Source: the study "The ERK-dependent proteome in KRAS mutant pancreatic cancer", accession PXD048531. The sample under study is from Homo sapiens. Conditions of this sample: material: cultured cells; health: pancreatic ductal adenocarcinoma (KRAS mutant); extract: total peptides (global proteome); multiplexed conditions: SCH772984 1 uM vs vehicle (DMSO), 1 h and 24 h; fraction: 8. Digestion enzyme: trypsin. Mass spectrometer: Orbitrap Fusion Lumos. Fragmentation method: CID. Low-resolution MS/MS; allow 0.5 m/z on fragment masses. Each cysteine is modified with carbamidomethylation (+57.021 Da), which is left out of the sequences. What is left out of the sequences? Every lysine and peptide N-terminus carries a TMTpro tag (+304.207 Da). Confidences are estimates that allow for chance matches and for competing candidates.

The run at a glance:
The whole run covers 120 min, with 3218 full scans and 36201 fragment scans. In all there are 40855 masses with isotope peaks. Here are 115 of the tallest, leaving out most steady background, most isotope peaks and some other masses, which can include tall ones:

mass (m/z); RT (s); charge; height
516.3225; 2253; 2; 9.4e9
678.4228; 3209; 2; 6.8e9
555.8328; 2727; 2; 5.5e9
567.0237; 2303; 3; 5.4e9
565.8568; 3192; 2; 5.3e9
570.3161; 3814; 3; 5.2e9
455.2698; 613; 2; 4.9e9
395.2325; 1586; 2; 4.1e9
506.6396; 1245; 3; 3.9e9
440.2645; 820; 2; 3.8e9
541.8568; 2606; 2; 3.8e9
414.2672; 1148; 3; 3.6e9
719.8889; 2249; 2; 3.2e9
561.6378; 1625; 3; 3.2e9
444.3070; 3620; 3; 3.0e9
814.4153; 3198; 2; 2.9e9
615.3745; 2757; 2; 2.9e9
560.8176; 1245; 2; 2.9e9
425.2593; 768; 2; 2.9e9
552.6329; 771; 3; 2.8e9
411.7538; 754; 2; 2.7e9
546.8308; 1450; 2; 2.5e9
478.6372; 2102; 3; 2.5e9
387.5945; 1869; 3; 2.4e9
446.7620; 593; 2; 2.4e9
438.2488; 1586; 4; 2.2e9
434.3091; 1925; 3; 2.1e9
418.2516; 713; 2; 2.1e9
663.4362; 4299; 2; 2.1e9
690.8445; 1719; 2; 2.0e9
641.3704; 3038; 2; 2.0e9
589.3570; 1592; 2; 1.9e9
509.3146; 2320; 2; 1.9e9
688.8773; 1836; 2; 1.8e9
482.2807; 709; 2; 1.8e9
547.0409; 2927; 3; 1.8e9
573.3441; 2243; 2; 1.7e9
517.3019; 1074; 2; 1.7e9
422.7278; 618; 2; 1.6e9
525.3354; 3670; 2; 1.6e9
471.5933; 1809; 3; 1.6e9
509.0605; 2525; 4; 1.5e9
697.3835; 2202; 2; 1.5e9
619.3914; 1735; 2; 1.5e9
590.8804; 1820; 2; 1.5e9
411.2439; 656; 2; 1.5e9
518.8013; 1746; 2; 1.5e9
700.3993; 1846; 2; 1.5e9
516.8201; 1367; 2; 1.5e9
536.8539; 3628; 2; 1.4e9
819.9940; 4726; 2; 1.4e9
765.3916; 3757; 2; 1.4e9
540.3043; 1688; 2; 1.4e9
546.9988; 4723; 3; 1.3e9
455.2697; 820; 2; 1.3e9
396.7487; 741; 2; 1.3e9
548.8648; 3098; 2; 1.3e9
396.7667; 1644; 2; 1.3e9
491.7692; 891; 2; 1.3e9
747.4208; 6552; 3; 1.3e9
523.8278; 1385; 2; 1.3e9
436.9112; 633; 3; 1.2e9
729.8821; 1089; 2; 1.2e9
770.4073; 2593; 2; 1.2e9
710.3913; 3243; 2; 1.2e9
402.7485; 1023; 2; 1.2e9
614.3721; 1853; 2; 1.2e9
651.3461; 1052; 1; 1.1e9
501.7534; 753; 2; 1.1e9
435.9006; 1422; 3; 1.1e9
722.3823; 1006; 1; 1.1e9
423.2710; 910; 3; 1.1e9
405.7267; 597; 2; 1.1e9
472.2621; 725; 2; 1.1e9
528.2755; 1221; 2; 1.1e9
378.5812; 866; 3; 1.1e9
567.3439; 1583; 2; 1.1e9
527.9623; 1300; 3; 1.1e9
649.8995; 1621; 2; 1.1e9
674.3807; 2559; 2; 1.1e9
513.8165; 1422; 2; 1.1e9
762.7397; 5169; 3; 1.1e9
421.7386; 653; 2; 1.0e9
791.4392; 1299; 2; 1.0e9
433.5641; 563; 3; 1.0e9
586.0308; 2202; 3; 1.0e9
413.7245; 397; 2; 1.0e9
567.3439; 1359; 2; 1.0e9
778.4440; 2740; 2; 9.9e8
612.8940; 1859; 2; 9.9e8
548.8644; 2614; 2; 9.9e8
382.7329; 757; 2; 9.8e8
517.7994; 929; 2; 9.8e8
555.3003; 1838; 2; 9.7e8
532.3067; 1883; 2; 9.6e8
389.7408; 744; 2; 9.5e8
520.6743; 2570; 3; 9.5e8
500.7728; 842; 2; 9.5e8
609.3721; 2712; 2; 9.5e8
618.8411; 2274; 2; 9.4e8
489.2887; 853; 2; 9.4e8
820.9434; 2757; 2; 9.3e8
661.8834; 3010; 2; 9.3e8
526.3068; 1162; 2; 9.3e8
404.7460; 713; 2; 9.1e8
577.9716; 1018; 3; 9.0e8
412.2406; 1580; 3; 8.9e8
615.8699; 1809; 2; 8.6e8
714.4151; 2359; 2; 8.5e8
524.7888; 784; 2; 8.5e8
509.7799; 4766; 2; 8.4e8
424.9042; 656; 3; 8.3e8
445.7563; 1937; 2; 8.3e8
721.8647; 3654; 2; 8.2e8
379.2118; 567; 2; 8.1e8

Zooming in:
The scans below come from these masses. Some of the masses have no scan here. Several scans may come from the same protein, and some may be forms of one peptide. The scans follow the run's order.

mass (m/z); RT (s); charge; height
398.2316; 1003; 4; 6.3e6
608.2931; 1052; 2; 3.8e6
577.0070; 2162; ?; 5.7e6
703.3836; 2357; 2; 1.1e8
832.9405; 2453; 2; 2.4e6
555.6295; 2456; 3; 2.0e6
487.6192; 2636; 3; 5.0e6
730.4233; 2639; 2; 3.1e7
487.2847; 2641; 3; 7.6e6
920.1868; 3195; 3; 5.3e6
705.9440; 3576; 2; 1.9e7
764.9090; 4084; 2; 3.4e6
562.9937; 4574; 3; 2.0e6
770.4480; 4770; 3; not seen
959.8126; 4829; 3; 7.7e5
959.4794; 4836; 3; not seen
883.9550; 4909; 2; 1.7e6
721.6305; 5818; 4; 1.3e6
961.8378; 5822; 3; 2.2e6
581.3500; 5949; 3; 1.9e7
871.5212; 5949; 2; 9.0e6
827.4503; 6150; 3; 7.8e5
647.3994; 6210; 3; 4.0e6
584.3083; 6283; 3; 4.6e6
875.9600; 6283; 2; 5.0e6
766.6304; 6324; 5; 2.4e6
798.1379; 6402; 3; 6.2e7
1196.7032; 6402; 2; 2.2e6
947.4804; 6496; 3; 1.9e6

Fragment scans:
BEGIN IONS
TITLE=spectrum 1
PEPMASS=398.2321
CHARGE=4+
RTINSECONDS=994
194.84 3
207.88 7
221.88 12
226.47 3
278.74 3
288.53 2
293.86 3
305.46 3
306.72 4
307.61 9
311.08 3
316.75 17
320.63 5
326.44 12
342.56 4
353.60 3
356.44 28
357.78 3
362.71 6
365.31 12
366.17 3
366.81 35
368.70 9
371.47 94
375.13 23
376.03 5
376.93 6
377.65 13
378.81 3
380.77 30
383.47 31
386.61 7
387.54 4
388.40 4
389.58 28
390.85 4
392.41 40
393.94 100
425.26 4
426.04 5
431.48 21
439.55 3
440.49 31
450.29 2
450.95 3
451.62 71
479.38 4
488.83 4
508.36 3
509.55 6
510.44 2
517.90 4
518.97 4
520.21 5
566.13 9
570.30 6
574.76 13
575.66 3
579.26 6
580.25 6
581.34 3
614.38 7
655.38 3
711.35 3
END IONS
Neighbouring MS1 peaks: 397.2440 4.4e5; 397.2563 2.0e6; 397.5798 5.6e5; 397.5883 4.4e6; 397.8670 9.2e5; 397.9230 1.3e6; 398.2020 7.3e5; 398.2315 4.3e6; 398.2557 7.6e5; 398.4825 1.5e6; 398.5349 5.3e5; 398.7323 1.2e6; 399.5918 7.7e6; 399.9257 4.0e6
Ion assignments: 221.88: b1^2+, 307.61: y2^2+, 326.44: b6^3+, 356.44: y3^2+, 380.77: b7^3+, 393.94: precursor-H2O^4+, 431.48: b5-H2O^2+, 440.49: b5^2+, 574.76: y7^2+, 614.38: y2, 655.38: b3, 711.35: y3
Interpretation: HNVHSPYK
Assignment confidence: very likely
Source protein: Chromosome alignment-maintaining phosphoprotein 1 (CHAMP1, Q96JM3)

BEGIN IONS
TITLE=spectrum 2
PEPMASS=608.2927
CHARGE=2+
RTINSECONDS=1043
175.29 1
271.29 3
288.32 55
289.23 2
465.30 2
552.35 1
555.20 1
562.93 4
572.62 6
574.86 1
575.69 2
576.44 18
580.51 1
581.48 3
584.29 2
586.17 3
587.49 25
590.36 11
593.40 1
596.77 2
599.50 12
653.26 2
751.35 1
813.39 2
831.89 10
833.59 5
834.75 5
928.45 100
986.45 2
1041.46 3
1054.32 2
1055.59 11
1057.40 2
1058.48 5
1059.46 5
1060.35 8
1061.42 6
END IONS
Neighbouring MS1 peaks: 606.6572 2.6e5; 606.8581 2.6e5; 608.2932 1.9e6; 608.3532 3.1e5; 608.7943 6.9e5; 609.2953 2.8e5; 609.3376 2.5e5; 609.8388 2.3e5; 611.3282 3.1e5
Ion assignments: 271.29: y2-NH3, 288.32: y2, 465.30: b1, 552.35: b2, 599.50: precursor-H2O^2+, 813.39: b4, 928.45: b5, 1041.46: b6
Interpretation: CSTCDLR
Assignment confidence: near certain
Source protein: Palmitoyltransferase ZDHHC4 (ZDHHC4, Q9NPG8)

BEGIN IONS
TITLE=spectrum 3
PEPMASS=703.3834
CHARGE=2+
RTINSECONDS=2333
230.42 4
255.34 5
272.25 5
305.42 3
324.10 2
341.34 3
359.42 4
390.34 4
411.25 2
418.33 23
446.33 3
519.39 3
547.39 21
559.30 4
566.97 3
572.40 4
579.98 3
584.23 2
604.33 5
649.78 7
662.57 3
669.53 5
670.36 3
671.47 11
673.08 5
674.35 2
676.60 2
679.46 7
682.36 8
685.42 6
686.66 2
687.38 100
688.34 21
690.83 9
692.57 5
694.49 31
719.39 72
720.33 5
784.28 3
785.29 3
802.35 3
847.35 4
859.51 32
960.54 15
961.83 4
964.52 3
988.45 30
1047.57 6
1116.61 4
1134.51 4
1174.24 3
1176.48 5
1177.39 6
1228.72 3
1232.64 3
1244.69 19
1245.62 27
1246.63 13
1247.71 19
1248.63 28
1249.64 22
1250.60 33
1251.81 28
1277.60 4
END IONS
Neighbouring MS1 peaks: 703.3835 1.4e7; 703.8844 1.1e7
Ion assignments: 272.25: y2, 390.34: a1, 418.33: b1, 446.33: y4, 519.39: a2, 547.39: b2, 559.30: y5, 604.33: b3, 687.38: y6, 688.34: y6 13C, 694.49: precursor-H2O^2+, 719.39: b4, 720.33: b4 13C, 785.29: y7-NH3, 802.35: y7, 847.35: b5, 859.51: y8, 960.54: b6, 988.45: y9, 1047.57: b7, 1116.61: b8-H2O, 1134.51: b8
Interpretation: LEGDQISSPR
Assignment confidence: near certain
Source protein: Uridine phosphorylase 1 (UPP1, Q16831)

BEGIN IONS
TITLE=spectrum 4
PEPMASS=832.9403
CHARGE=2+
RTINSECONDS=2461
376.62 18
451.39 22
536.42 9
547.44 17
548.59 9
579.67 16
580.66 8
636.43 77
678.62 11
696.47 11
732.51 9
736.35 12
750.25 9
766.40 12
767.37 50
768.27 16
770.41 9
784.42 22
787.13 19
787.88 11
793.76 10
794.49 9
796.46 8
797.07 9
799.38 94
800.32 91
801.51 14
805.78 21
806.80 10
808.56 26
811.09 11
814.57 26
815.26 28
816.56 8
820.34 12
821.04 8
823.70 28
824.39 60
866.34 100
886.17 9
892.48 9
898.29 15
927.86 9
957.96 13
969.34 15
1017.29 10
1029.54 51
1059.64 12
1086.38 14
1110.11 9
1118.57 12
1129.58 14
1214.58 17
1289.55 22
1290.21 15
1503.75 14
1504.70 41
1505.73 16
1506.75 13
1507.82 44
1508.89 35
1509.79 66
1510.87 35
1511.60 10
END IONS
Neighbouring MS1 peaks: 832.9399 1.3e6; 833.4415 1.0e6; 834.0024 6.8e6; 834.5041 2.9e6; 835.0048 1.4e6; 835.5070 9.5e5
Ion assignments: 451.39: y1, 536.42: b2, 636.43: y3, 696.47: b3, 767.37: b4, 768.27: b4 13C, 799.38: y4, 824.39: precursor-H2O^2+, 866.34: b5, 1029.54: b6, 1086.38: b7, 1129.58: y7, 1214.58: b8, 1289.55: y8
Interpretation: ACCAVYGQK
Assignment confidence: near certain
Source protein: MMS19 nucleotide excision repair protein homolog (MMS19, Q96T76)

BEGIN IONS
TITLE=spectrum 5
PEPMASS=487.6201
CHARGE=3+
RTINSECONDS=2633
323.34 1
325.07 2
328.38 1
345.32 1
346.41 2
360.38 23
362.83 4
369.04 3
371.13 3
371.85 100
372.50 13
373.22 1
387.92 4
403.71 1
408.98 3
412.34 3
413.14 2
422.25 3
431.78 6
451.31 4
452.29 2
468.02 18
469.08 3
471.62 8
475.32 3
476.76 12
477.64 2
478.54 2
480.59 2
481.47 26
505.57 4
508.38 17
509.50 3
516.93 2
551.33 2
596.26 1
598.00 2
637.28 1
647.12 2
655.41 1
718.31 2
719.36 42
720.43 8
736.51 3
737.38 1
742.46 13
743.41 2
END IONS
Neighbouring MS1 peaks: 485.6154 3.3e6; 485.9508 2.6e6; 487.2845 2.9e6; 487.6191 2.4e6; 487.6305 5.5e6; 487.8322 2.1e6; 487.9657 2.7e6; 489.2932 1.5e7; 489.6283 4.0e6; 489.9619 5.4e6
Ion assignments: 362.83: y4^2+, 412.34: b5^2+, 451.31: y1, 468.02: b6-H2O^2+, 476.76: b6^2+, 481.47: precursor-H2O^3+, 508.38: y2, 509.50: y2 13C, 736.51: b4, 737.38: b4 13C
Interpretation: FVGQSEGK with an M+1 precursor
Assignment confidence: near certain
Source protein: SAFB-like transcription modulator (SLTM, Q9NWH9)

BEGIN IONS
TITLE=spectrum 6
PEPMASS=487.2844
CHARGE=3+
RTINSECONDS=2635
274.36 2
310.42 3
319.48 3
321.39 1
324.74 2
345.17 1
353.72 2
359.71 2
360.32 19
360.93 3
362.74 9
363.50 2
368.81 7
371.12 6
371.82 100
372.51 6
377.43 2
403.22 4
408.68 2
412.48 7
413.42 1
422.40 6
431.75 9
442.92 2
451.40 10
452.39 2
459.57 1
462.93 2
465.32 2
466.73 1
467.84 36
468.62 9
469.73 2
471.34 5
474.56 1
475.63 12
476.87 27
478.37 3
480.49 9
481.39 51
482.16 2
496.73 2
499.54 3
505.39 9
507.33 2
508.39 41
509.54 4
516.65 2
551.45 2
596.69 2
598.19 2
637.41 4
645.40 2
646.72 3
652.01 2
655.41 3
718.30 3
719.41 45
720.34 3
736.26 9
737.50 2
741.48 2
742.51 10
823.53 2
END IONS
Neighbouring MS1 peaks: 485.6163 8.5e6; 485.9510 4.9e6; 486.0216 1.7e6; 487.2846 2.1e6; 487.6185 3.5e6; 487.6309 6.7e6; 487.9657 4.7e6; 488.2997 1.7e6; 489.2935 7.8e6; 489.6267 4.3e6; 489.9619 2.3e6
Ion assignments: 362.74: y4^2+, 368.81: b4^2+, 451.40: y1, 467.84: b6-H2O^2+, 476.87: b6^2+, 481.39: precursor-H2O^3+, 508.39: y2, 509.54: y2 13C, 551.45: b2, 637.41: y3, 736.26: b4, 823.53: b5
Interpretation: FVGQSEGK
Assignment confidence: near certain
Source protein: SAFB-like transcription modulator (SLTM, Q9NWH9)

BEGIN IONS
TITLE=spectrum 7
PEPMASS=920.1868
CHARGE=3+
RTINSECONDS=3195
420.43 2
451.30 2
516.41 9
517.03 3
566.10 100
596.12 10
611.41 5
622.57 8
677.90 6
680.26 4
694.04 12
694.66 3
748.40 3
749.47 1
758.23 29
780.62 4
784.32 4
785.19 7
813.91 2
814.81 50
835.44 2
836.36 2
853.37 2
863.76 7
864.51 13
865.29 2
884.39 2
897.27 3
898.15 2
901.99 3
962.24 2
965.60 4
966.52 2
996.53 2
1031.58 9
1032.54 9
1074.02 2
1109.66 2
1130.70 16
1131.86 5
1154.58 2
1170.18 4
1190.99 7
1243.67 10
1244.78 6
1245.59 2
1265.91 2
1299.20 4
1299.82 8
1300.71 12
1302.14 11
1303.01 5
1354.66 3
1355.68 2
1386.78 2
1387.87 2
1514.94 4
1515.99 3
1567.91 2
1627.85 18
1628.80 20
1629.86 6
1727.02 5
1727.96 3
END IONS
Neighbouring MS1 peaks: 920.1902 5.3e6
Ion assignments: 420.43: b1, 451.30: y1, 516.41: y6^2+, 566.10: y12^3+, 596.12: b5^2+, 611.41: y2, 622.57: y8^2+, 694.04: b7^2+, 748.40: y3, 749.47: y3 13C, 758.23: b8^2+, 784.32: y11^2+, 835.44: y4, 897.27: y13^2+, 962.24: b12^2+, 965.60: b3, 966.52: b3 13C, 1031.58: y6, 1190.99: b5, 1243.67: y8, 1244.78: y8 13C, 1354.66: y9-NH3, 1355.68: y9-NH3 13C, 1386.78: b7, 1387.87: b7 13C, 1514.94: b8, 1515.99: b8 13C, 1567.91: y11, 1727.02: b10, 1727.96: b10 13C
Interpretation: DKLPQPVQPDPVSHCK with an M+1 precursor
Assignment confidence: toss-up
Alternatives: DKLPQ(+0.98)PVQPDPVSHCK, long shot; DKLPQPVQ(+0.98)PDPVSHCK, long shot
Source protein: Integrin beta-1 (ITGB1, P05556)

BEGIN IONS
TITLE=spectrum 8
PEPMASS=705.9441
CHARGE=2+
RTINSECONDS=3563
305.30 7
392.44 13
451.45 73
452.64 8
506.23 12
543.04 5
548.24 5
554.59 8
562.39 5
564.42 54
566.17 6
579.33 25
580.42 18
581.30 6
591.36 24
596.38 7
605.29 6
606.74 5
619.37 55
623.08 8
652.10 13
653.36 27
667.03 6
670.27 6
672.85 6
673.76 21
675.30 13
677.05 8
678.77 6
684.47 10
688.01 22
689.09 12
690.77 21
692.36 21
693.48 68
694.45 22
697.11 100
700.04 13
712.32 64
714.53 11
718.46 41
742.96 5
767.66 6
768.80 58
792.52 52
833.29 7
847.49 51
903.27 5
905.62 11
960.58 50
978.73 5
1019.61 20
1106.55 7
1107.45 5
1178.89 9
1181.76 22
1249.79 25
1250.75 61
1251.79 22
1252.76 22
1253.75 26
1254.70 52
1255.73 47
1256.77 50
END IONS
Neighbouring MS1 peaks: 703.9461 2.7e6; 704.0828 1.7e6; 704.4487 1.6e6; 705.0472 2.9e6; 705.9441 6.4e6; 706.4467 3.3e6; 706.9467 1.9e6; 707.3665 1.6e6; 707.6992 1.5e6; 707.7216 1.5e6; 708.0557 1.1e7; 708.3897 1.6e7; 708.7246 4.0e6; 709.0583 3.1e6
Ion assignments: 392.44: b1, 451.45: y1, 452.64: y1 13C, 506.23: b2, 564.42: y2, 591.36: a3, 619.37: b3, 693.48: y3, 694.45: y3 13C, 697.11: precursor-H2O^2+, 718.46: b4, 792.52: y4, 847.49: b5, 905.62: y5, 960.58: b6, 1019.61: y6
Interpretation: SNIVELK
Assignment confidence: near certain
Source protein: Uveal autoantigen with coiled-coil domains and ankyrin repeats (UACA, Q9BZF9)

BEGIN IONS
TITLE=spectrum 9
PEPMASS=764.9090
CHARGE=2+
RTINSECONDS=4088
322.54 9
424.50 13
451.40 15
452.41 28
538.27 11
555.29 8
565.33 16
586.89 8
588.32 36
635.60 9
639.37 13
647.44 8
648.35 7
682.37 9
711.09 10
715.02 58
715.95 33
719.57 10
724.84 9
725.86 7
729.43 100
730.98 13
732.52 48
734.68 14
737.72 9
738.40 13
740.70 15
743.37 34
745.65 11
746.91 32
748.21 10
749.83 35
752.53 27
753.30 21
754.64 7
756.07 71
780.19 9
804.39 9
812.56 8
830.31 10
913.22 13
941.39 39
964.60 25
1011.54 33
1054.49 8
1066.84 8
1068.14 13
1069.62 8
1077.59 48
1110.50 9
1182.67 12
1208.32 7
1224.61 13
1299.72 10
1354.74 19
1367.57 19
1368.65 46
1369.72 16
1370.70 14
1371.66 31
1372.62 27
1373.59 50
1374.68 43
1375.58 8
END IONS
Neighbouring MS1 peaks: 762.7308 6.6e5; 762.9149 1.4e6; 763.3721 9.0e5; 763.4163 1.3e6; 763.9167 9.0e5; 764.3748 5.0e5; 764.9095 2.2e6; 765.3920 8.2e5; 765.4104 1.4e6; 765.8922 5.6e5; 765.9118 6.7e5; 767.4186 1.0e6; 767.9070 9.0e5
Ion assignments: 424.50: a1, 452.41: b1, 565.33: b2, 588.32: y5, 756.07: precursor-H2O^2+, 804.39: y7, 812.56: b4, 941.39: b5, 964.60: y8, 1054.49: b6, 1077.59: y9, 1182.67: b7, 1354.74: b9
Interpretation: FLCSELQATR
Assignment confidence: near certain
Source protein: Protein FAM98C (FAM98C, Q17RN3)

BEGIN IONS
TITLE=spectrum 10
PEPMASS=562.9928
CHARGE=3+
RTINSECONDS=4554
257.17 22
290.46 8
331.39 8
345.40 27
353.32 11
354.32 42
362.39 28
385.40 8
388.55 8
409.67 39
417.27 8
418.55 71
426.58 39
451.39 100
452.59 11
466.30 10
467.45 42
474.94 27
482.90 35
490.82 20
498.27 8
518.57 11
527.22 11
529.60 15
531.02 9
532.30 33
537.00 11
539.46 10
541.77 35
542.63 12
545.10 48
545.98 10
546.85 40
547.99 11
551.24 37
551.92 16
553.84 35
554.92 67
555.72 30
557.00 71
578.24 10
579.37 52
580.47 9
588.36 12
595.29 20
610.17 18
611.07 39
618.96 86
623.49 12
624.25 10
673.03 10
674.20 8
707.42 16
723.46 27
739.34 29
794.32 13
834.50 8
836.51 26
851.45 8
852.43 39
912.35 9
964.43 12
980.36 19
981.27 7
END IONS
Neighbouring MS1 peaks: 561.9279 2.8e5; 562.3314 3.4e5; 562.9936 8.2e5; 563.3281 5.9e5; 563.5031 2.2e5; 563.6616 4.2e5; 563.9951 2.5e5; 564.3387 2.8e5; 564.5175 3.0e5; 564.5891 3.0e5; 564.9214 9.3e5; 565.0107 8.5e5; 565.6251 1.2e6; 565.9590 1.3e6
Ion assignments: 290.46: y2^2+, 354.32: y3^2+, 451.39: y1, 452.59: y1 13C, 482.90: y5^2+, 490.82: b5^2+, 554.92: b6^2+, 557.00: precursor-H2O^3+, 579.37: y2, 580.47: y2 13C, 618.96: b7^2+, 707.42: y3, 723.46: b3
Interpretation: TWMRTQQK
Assignment confidence: long shot
Source protein: FAD-linked sulfhydryl oxidase ALR (GFER, P55789), if the peptide is right

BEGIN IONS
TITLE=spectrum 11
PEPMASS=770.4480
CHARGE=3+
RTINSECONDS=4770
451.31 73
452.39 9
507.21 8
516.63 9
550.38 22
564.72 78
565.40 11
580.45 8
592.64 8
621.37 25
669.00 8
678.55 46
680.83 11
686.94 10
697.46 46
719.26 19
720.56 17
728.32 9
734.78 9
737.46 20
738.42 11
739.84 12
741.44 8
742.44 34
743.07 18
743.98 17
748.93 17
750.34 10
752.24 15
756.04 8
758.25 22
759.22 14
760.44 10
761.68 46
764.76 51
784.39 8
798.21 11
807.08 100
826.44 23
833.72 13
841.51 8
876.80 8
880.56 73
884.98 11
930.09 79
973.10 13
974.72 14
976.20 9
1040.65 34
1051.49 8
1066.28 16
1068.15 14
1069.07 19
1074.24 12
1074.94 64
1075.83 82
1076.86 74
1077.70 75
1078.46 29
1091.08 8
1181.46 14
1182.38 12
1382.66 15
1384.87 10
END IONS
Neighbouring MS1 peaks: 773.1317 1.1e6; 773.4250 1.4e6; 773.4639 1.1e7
Ion assignments: 451.31: y1, 452.39: y1 13C, 507.21: b3^2+, 550.38: y2, 564.72: b4^2+, 621.37: b5^2+, 678.55: b6^2+, 697.46: y3, 737.46: b1, 738.42: b1 13C, 742.44: b7^2+, 764.76: precursor-H2O^3+, 807.08: b8^2+, 826.44: y4, 880.56: b9^2+, 930.09: b10^2+, 1051.49: y6-NH3
Interpretation: KFEDINQEFVK
Assignment confidence: near certain
Source protein: Uveal autoantigen with coiled-coil domains and ankyrin repeats (UACA, Q9BZF9)

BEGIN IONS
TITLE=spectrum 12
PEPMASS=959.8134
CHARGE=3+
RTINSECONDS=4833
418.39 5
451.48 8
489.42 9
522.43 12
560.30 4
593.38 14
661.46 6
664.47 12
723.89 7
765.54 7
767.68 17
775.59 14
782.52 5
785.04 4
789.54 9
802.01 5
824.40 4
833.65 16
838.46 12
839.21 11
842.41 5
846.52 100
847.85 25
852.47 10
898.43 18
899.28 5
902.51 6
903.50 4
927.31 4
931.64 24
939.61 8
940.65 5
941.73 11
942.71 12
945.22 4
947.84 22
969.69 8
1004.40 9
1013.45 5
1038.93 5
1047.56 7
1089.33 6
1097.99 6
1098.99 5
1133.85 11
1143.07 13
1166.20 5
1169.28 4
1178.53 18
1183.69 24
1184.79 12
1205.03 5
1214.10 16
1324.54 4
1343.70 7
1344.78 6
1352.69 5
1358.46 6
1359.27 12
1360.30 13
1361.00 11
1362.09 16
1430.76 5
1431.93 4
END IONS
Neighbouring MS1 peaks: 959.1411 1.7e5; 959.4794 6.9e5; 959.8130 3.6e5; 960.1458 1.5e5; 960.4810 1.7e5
Ion assignments: 451.48: y1, 522.43: y2, 593.38: y3, 664.47: y4, 723.89: b9^2+, 765.54: y5, 767.68: b10^2+, 775.59: y12-H2O^2+, 789.54: b4, 838.46: b11-H2O^2+, 847.85: b11^2+, 852.47: y6, 902.51: b5, 903.50: b5 13C, 939.61: y7, 940.65: y7 13C, 969.69: b13^2+, 1047.56: b15-H2O^2+, 1178.53: b18^2+, 1183.69: y9, 1184.79: y9 13C, 1343.70: y10, 1344.78: y10 13C, 1430.76: y11, 1431.93: y11 13C
Interpretation: ELLELSCCHSCPFSSTAAAK with an M+1 precursor
Assignment confidence: near certain
Source protein: MMS19 nucleotide excision repair protein homolog (MMS19, Q96T76)

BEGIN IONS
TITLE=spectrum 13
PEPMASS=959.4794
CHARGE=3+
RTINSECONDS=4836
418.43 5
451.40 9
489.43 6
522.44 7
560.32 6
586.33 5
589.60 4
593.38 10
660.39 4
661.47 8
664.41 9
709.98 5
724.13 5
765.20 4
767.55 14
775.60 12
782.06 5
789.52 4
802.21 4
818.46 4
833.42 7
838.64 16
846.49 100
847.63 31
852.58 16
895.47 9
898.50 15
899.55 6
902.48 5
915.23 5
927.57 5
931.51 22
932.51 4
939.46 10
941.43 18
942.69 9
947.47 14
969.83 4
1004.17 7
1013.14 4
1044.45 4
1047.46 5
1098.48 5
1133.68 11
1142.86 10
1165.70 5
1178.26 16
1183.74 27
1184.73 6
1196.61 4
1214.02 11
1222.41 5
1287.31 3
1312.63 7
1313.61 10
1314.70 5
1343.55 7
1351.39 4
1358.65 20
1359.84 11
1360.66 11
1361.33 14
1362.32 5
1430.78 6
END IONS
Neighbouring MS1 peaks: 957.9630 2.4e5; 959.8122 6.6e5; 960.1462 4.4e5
Ion assignments: 451.40: y1, 522.44: y2, 593.38: y3, 660.39: b3, 664.41: y4, 767.55: b10^2+, 775.60: y12-H2O^2+, 789.52: b4, 838.64: b11-H2O^2+, 852.58: y6, 902.48: b5, 939.46: y7, 1013.14: b14^2+, 1044.45: y16^2+, 1133.68: b17-H2O^2+, 1142.86: b17^2+, 1178.26: b18^2+, 1183.74: y9, 1184.73: y9 13C, 1214.02: b19^2+, 1343.55: y10, 1430.78: y11
Interpretation: ELLELSCCHSCPFSSTAAAK
Assignment confidence: near certain
Source protein: MMS19 nucleotide excision repair protein homolog (MMS19, Q96T76)

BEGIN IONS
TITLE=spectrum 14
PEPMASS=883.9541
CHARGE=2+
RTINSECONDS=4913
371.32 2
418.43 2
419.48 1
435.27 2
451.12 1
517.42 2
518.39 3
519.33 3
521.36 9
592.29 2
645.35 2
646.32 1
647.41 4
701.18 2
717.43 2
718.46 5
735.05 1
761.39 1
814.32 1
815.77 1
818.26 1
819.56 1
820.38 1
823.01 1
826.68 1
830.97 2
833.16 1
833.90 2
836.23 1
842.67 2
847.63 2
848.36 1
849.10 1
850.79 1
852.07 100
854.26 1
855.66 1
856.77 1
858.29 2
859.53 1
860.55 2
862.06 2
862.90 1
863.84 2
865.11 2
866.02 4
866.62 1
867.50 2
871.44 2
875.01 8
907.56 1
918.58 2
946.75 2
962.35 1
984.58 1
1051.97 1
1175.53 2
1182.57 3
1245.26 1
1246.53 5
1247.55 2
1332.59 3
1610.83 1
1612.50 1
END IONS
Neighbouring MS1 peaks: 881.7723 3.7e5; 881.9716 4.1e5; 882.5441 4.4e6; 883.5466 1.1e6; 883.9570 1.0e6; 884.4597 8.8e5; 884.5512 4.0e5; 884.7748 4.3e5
Ion assignments: 435.27: y3, 521.36: b2, 592.29: b3, 718.46: y5-H2O, 875.01: precursor-H2O^2+, 1246.53: y11, 1247.55: y11 13C, 1332.59: b10
Interpretation: TDAPASALWDIM(+15.99)R
Assignment confidence: very likely
Source protein: tRNA (guanine(26)-N(2))-dimethyltransferase (TRMT1, Q9NXH9)

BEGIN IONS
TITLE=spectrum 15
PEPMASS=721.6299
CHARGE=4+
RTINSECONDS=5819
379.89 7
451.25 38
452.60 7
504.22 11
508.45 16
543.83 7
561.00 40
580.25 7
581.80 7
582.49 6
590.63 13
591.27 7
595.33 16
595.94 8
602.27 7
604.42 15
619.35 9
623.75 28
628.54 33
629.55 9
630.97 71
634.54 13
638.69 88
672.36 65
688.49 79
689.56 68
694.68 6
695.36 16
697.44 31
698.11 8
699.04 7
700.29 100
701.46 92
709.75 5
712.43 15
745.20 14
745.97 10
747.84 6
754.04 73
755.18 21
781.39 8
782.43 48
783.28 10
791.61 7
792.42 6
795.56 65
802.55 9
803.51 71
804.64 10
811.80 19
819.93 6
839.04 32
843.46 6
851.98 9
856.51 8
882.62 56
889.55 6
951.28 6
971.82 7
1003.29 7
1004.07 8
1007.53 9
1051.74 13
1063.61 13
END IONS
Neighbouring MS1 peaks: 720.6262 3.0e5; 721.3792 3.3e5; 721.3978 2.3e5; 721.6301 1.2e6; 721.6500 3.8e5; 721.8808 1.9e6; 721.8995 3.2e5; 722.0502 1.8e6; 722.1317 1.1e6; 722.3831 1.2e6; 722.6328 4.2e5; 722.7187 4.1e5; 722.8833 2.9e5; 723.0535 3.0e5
Ion assignments: 379.89: y4^2+, 451.25: y1, 508.45: y7^2+, 543.83: y8^2+, 604.42: y3-NH3 or b9^2+, 619.35: b4, 688.49: y10^2+, 754.04: y11^2+, 782.43: b5, 783.28: b5 13C, 803.51: y12^2+, 839.04: y13^2+, 882.62: y14^2+, 1003.29: y16^2+, 1007.53: b7, 1051.74: y17^2+, 1063.61: b18^2+
Interpretation: TGVGYPQLSAVMECADAAHGLK
Assignment confidence: near certain
Source protein: GMP reductase 2 (GMPR2, Q9P2T1)

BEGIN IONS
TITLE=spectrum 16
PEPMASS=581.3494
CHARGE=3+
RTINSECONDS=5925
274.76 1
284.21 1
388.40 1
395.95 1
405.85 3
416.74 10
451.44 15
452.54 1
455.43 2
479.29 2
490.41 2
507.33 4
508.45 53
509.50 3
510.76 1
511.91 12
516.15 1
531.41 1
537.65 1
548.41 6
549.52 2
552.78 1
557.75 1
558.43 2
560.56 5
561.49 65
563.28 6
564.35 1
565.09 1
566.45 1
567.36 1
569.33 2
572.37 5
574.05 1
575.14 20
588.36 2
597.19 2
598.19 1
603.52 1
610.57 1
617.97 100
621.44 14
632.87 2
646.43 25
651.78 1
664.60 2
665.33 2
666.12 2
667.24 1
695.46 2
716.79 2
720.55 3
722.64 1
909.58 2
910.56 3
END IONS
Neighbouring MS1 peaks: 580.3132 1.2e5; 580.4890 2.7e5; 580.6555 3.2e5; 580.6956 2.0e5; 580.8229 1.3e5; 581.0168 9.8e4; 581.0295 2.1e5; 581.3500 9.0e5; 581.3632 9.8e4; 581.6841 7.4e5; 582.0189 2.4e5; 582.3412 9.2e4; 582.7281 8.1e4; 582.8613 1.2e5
Ion assignments: 451.44: y1, 452.54: y1 13C, 490.41: y2-H2O, 508.45: y2, 509.50: y2 13C, 511.91: b6^2+, 561.49: b7^2+, 617.97: b8^2+, 621.44: y3, 646.43: b9^2+, 720.55: y4, 909.58: b5
Interpretation: AEFEQIVLGK
Assignment confidence: near certain
Source protein: Uridine phosphorylase 1 (UPP1, Q16831)

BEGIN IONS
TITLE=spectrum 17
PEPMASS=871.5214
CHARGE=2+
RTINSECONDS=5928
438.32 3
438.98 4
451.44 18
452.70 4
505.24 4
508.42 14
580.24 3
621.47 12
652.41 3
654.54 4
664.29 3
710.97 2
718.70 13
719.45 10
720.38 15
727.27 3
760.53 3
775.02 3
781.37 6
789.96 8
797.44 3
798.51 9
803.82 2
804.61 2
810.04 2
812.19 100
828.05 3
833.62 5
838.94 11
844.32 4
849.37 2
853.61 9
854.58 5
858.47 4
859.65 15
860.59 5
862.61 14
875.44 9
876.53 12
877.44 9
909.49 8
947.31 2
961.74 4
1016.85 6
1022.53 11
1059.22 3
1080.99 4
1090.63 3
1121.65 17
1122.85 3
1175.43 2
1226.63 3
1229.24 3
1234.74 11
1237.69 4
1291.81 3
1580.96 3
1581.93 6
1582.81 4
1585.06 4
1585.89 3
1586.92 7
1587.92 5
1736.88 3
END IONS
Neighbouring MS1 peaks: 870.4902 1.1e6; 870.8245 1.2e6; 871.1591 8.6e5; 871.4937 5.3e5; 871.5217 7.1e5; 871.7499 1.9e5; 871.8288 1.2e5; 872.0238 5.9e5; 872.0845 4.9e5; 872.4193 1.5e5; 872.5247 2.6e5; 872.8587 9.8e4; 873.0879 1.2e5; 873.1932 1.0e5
The same neutral mass as scan 16, in a different charge state and at about the same time. Recurring here: scan 16's b5, y1, y2, y3 and y4.
Ion assignments: 451.44: y1, 505.24: b2, 508.42: y2, 621.47: y3, 652.41: b3, 720.38: y4, 781.37: b4, 833.62: y5, 862.61: precursor-H2O^2+, 909.49: b5, 961.74: y6, 1022.53: b6, 1090.63: y7, 1121.65: b7, 1122.85: b7 13C, 1234.74: b8, 1237.69: y8, 1291.81: b9
Interpretation: AEFEQIVLGK
Assignment confidence: near certain
Source protein: Uridine phosphorylase 1 (UPP1, Q16831)

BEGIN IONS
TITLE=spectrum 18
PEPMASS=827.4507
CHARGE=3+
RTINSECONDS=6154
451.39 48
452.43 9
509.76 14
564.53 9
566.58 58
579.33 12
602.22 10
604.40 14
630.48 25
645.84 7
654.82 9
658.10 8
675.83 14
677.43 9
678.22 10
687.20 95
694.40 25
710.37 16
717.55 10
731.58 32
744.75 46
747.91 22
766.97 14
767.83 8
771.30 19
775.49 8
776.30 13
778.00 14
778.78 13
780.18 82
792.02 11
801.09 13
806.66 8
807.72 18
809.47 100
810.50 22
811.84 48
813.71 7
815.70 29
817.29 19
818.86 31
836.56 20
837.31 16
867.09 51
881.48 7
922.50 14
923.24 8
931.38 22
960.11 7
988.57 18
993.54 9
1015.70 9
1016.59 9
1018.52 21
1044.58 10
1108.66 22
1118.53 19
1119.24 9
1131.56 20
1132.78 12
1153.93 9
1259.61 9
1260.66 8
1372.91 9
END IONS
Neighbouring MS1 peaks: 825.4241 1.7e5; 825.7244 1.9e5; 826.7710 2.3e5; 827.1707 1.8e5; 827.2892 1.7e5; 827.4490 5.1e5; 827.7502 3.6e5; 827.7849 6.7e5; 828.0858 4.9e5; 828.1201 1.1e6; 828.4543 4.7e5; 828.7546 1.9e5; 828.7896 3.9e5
Ion assignments: 451.39: y1, 452.43: y1 13C, 566.58: b8^2+, 579.33: y2, 604.40: b3, 630.48: b9^2+, 675.83: y9^2+, 677.43: y3-NH3, 687.20: b10^2+, 694.40: y3, 717.55: b4, 731.58: y10^2+, 744.75: b11^2+, 780.18: b12^2+, 809.47: y4, 810.50: y4 13C, 836.56: b13^2+, 922.50: y5, 993.54: y6, 1015.70: b16^2+, 1018.52: b7, 1108.66: y7, 1131.56: b8, 1259.61: b9, 1260.66: b9 13C, 1372.91: b10
Interpretation: AVELGDELQIDAIDDQK
Assignment confidence: near certain
Source protein: Chromosome alignment-maintaining phosphoprotein 1 (CHAMP1, Q96JM3)

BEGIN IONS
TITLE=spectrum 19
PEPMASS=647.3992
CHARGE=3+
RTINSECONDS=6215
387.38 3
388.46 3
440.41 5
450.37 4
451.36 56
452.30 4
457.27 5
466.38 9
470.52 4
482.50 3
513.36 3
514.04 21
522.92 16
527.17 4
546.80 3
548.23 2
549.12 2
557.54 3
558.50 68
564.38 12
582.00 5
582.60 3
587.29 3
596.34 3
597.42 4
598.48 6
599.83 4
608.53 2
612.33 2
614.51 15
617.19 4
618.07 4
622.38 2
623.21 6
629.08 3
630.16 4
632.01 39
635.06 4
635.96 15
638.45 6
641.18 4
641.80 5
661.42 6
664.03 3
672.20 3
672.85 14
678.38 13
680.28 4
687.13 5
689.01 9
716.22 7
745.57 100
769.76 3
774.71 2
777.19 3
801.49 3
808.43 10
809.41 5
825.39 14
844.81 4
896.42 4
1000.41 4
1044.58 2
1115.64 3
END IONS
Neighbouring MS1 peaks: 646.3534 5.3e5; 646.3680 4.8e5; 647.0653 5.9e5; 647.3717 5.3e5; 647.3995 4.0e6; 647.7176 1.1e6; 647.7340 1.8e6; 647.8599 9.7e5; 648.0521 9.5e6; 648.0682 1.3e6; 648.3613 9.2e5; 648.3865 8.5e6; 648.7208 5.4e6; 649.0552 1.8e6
Ion assignments: 451.36: y1, 452.30: y1 13C, 466.38: b6^2+, 514.04: b7-H2O^2+, 522.92: b7^2+, 558.50: b8^2+, 564.38: y2, 617.19: b3, 632.01: b9^2+, 678.38: y3, 689.01: b10^2+ or y10-H2O^2+, 745.57: b11^2+, 808.43: y4-NH3, 809.41: y4-NH3 13C, 825.39: y4, 896.42: y5, 1044.58: b7, 1115.64: b8
Interpretation: QLAVQSLAFNLK
Assignment confidence: near certain
Source protein: Ubiquitin-conjugating enzyme E2 J2 (UBE2J2, Q8N2K1)

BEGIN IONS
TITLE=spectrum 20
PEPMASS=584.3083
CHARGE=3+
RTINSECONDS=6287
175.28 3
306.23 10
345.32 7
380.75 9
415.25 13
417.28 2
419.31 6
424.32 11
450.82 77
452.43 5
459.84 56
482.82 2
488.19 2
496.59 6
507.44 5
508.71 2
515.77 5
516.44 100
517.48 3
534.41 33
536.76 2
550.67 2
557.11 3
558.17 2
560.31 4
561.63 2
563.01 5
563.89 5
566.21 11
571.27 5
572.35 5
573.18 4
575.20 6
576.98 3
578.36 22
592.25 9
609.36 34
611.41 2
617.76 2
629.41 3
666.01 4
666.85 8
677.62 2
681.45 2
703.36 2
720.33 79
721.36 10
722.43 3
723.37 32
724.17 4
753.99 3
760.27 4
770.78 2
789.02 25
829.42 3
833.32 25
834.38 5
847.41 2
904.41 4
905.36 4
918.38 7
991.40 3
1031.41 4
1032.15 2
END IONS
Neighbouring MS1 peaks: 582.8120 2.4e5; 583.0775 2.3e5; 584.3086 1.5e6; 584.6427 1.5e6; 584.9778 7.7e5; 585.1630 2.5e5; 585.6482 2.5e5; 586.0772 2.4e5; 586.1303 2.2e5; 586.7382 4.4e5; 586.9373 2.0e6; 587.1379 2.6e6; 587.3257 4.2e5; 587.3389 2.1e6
Ion assignments: 306.23: y2, 380.75: b5^2+, 415.25: b6-H2O^2+, 417.28: y6^2+, 419.31: y3, 424.32: b6^2+, 450.82: b7-H2O^2+, 459.84: b7^2+, 516.44: b8^2+, 534.41: y4, 578.36: precursor-H2O^3+, 592.25: b3, 609.36: b9^2+, 666.85: b10^2+, 720.33: y5, 721.36: y5 13C, 723.37: b11^2+, 760.27: b5, 789.02: b12^2+, 833.32: y6, 834.38: y6 13C, 847.41: b6, 904.41: y7, 918.38: b7, 991.40: y8, 1031.41: b8
Interpretation: TDAPASALWDIMR
Assignment confidence: near certain
Source protein: tRNA (guanine(26)-N(2))-dimethyltransferase (TRMT1, Q9NXH9)

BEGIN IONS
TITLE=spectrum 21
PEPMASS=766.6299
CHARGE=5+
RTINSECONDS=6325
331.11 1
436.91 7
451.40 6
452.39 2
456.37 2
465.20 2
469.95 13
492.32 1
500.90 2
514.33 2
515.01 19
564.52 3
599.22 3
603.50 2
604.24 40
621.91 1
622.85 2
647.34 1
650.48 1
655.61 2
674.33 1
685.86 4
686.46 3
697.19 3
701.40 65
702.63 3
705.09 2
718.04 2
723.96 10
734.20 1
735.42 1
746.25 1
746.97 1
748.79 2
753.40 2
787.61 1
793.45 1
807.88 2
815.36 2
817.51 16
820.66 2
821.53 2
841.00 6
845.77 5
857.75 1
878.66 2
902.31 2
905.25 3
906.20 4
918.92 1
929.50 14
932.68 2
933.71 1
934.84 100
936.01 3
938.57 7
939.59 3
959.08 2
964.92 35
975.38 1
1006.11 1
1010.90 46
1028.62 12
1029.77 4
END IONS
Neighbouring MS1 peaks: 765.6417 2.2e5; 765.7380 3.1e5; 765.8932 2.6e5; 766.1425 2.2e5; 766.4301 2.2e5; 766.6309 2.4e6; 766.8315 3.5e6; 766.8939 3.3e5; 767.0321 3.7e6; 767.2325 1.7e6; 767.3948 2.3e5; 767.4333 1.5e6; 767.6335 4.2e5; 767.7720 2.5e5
Ion assignments: 451.40: y1, 469.95: y5^2+, 515.01: b6^2+, 564.52: y2, 929.50: b5, 934.84: y20^3+, 938.57: y5, 964.92: b21^3+, 1010.90: b16^2+, 1028.62: b6, 1029.77: b6 13C
Interpretation: FFTDNVPALVQGFHAAPQDVKPNYLK
Assignment confidence: near certain
Source protein: MMS19 nucleotide excision repair protein homolog (MMS19, Q96T76)

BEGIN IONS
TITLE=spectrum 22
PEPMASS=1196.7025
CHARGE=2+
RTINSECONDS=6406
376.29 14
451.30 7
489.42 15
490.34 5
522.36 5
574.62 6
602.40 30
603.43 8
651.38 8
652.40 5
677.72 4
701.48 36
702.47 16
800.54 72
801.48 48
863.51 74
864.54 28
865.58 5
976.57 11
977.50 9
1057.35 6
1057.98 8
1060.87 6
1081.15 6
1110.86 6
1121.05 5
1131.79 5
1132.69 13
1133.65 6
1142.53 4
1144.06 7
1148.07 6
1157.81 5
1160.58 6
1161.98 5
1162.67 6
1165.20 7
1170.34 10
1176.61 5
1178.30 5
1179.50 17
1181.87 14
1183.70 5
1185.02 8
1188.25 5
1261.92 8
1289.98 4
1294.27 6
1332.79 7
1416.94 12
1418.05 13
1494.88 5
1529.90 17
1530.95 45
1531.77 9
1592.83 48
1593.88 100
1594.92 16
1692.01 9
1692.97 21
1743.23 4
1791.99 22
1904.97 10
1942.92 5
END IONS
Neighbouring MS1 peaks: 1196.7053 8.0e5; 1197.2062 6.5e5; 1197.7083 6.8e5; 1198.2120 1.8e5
Ion assignments: 376.29: b1, 451.30: y1, 489.42: b2, 490.34: b2 13C, 522.36: y2, 602.40: b3, 603.43: b3 13C, 651.38: y3, 701.48: b4, 702.47: b4 13C, 800.54: b5, 863.51: y5, 864.54: y5 13C, 976.57: y6, 1060.87: b7, 1131.79: b8, 1132.69: y8, 1133.65: y8 13C, 1332.79: y10, 1416.94: b11, 1529.90: b12, 1592.83: y12, 1692.01: y13
Interpretation: ALIVVPYAEGVIPDEAK
Assignment confidence: near certain
Source protein: Serine/arginine-rich splicing factor 11 (SRSF11, Q05519)

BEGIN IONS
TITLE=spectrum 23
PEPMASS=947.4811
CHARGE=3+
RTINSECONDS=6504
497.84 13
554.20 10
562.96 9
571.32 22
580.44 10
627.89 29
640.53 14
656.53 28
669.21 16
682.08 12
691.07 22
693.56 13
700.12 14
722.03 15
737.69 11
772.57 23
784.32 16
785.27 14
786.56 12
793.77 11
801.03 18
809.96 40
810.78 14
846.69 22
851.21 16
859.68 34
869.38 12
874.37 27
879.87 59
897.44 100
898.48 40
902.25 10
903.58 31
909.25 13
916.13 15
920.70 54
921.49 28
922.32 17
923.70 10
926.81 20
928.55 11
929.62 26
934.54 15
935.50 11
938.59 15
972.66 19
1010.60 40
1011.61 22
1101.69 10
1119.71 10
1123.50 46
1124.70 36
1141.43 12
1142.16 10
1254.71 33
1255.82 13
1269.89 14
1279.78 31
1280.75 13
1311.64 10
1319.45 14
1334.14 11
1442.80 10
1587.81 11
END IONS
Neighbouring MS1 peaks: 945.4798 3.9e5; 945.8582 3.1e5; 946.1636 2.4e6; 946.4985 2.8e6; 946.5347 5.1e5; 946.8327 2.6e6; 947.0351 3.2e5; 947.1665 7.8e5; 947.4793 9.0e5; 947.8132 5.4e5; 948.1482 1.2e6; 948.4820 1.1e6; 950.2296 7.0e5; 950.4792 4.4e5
Ion assignments: 554.20: y4, 640.53: y11^2+, 722.03: y12^2+, 772.57: b11-H2O^2+, 784.32: y6, 801.03: b12-H2O^2+, 809.96: b12^2+, 859.68: b13^2+, 897.44: y7 or b5, 916.13: b14^2+, 972.66: y17^2+ or b15^2+, 1010.60: y8, 1011.61: y8 13C, 1123.50: y9 or b7-H2O, 1141.43: b7, 1254.71: b8, 1255.82: b8 13C, 1279.78: y11, 1280.75: y11 13C, 1311.64: b9, 1442.80: y12
Interpretation: EMMSNPFLGSYGVIILDDIHER
Assignment confidence: near certain
Source protein: Putative pre-mRNA-splicing factor ATP-dependent RNA helicase DHX32 (DHX32, Q7L7V1)

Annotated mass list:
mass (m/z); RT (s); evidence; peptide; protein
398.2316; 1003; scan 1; HNVHSPYK; CHAMP1
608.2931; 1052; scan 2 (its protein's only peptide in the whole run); CSTCDLR; ZDHHC4 (rests on one peptide)
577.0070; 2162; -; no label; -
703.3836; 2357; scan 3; LEGDQISSPR; UPP1
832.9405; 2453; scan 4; ACCAVYGQK; MMS19
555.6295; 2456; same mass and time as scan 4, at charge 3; ACCAVYGQK; MMS19
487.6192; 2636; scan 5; FVGQSEGK with an M+1 precursor; SLTM
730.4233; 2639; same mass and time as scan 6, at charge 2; FVGQSEGK; SLTM
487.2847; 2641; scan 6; FVGQSEGK; SLTM
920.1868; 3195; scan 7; DKLPQPVQPDPVSHCK with an M+1 precursor (modification uncertain); ITGB1
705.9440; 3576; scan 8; SNIVELK; UACA
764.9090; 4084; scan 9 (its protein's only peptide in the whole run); FLCSELQATR; FAM98C (rests on one peptide)
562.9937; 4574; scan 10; TWMRTQQK (only a guess); GFER, if the peptide is right
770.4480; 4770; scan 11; KFEDINQEFVK; UACA
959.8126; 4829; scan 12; ELLELSCCHSCPFSSTAAAK with an M+1 precursor; MMS19
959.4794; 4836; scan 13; ELLELSCCHSCPFSSTAAAK; MMS19
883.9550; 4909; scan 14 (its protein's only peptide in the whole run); TDAPASALWDIM(+15.99)R; TRMT1 (rests on one peptide)
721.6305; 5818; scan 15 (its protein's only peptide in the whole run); TGVGYPQLSAVMECADAAHGLK; GMPR2 (rests on one peptide)
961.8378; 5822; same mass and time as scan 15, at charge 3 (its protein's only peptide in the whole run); TGVGYPQLSAVMECADAAHGLK; GMPR2 (rests on one peptide)
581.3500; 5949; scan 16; AEFEQIVLGK; UPP1
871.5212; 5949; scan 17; AEFEQIVLGK; UPP1
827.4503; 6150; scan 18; AVELGDELQIDAIDDQK; CHAMP1
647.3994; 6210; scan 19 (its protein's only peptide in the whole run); QLAVQSLAFNLK; UBE2J2 (rests on one peptide)
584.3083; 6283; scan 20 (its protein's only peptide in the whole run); TDAPASALWDIMR; TRMT1 (rests on one peptide)
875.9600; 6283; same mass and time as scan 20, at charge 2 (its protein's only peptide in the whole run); TDAPASALWDIMR; TRMT1 (rests on one peptide)
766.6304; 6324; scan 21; FFTDNVPALVQGFHAAPQDVKPNYLK; MMS19
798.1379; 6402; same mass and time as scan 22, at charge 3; ALIVVPYAEGVIPDEAK; SRSF11
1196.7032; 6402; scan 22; ALIVVPYAEGVIPDEAK; SRSF11
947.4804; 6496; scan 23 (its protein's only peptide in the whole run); EMMSNPFLGSYGVIILDDIHER; DHX32 (rests on one peptide)

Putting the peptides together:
- Scans 1 and 18: 2 peptides of Chromosome alignment-maintaining phosphoprotein 1 (CHAMP1, Q96JM3). These scans cover residues 575-591 and 732-739 of its 812 residues.
- Scans 3, 16 and 17: 2 peptides of Uridine phosphorylase 1 (UPP1, Q16831). These scans cover residues 165-174 and 276-285 of its 310 residues.
- Scans 4, 12, 13 and 21: 3 peptides of MMS19 nucleotide excision repair protein homolog (MMS19, Q96T76). These scans cover residues 284-292, 740-759 and 868-893 of its 1030 residues.
- Scans 8 and 11: 2 peptides of Uveal autoantigen with coiled-coil domains and ankyrin repeats (UACA, Q9BZF9). These scans cover residues 818-824 and 889-899 of its 1416 residues.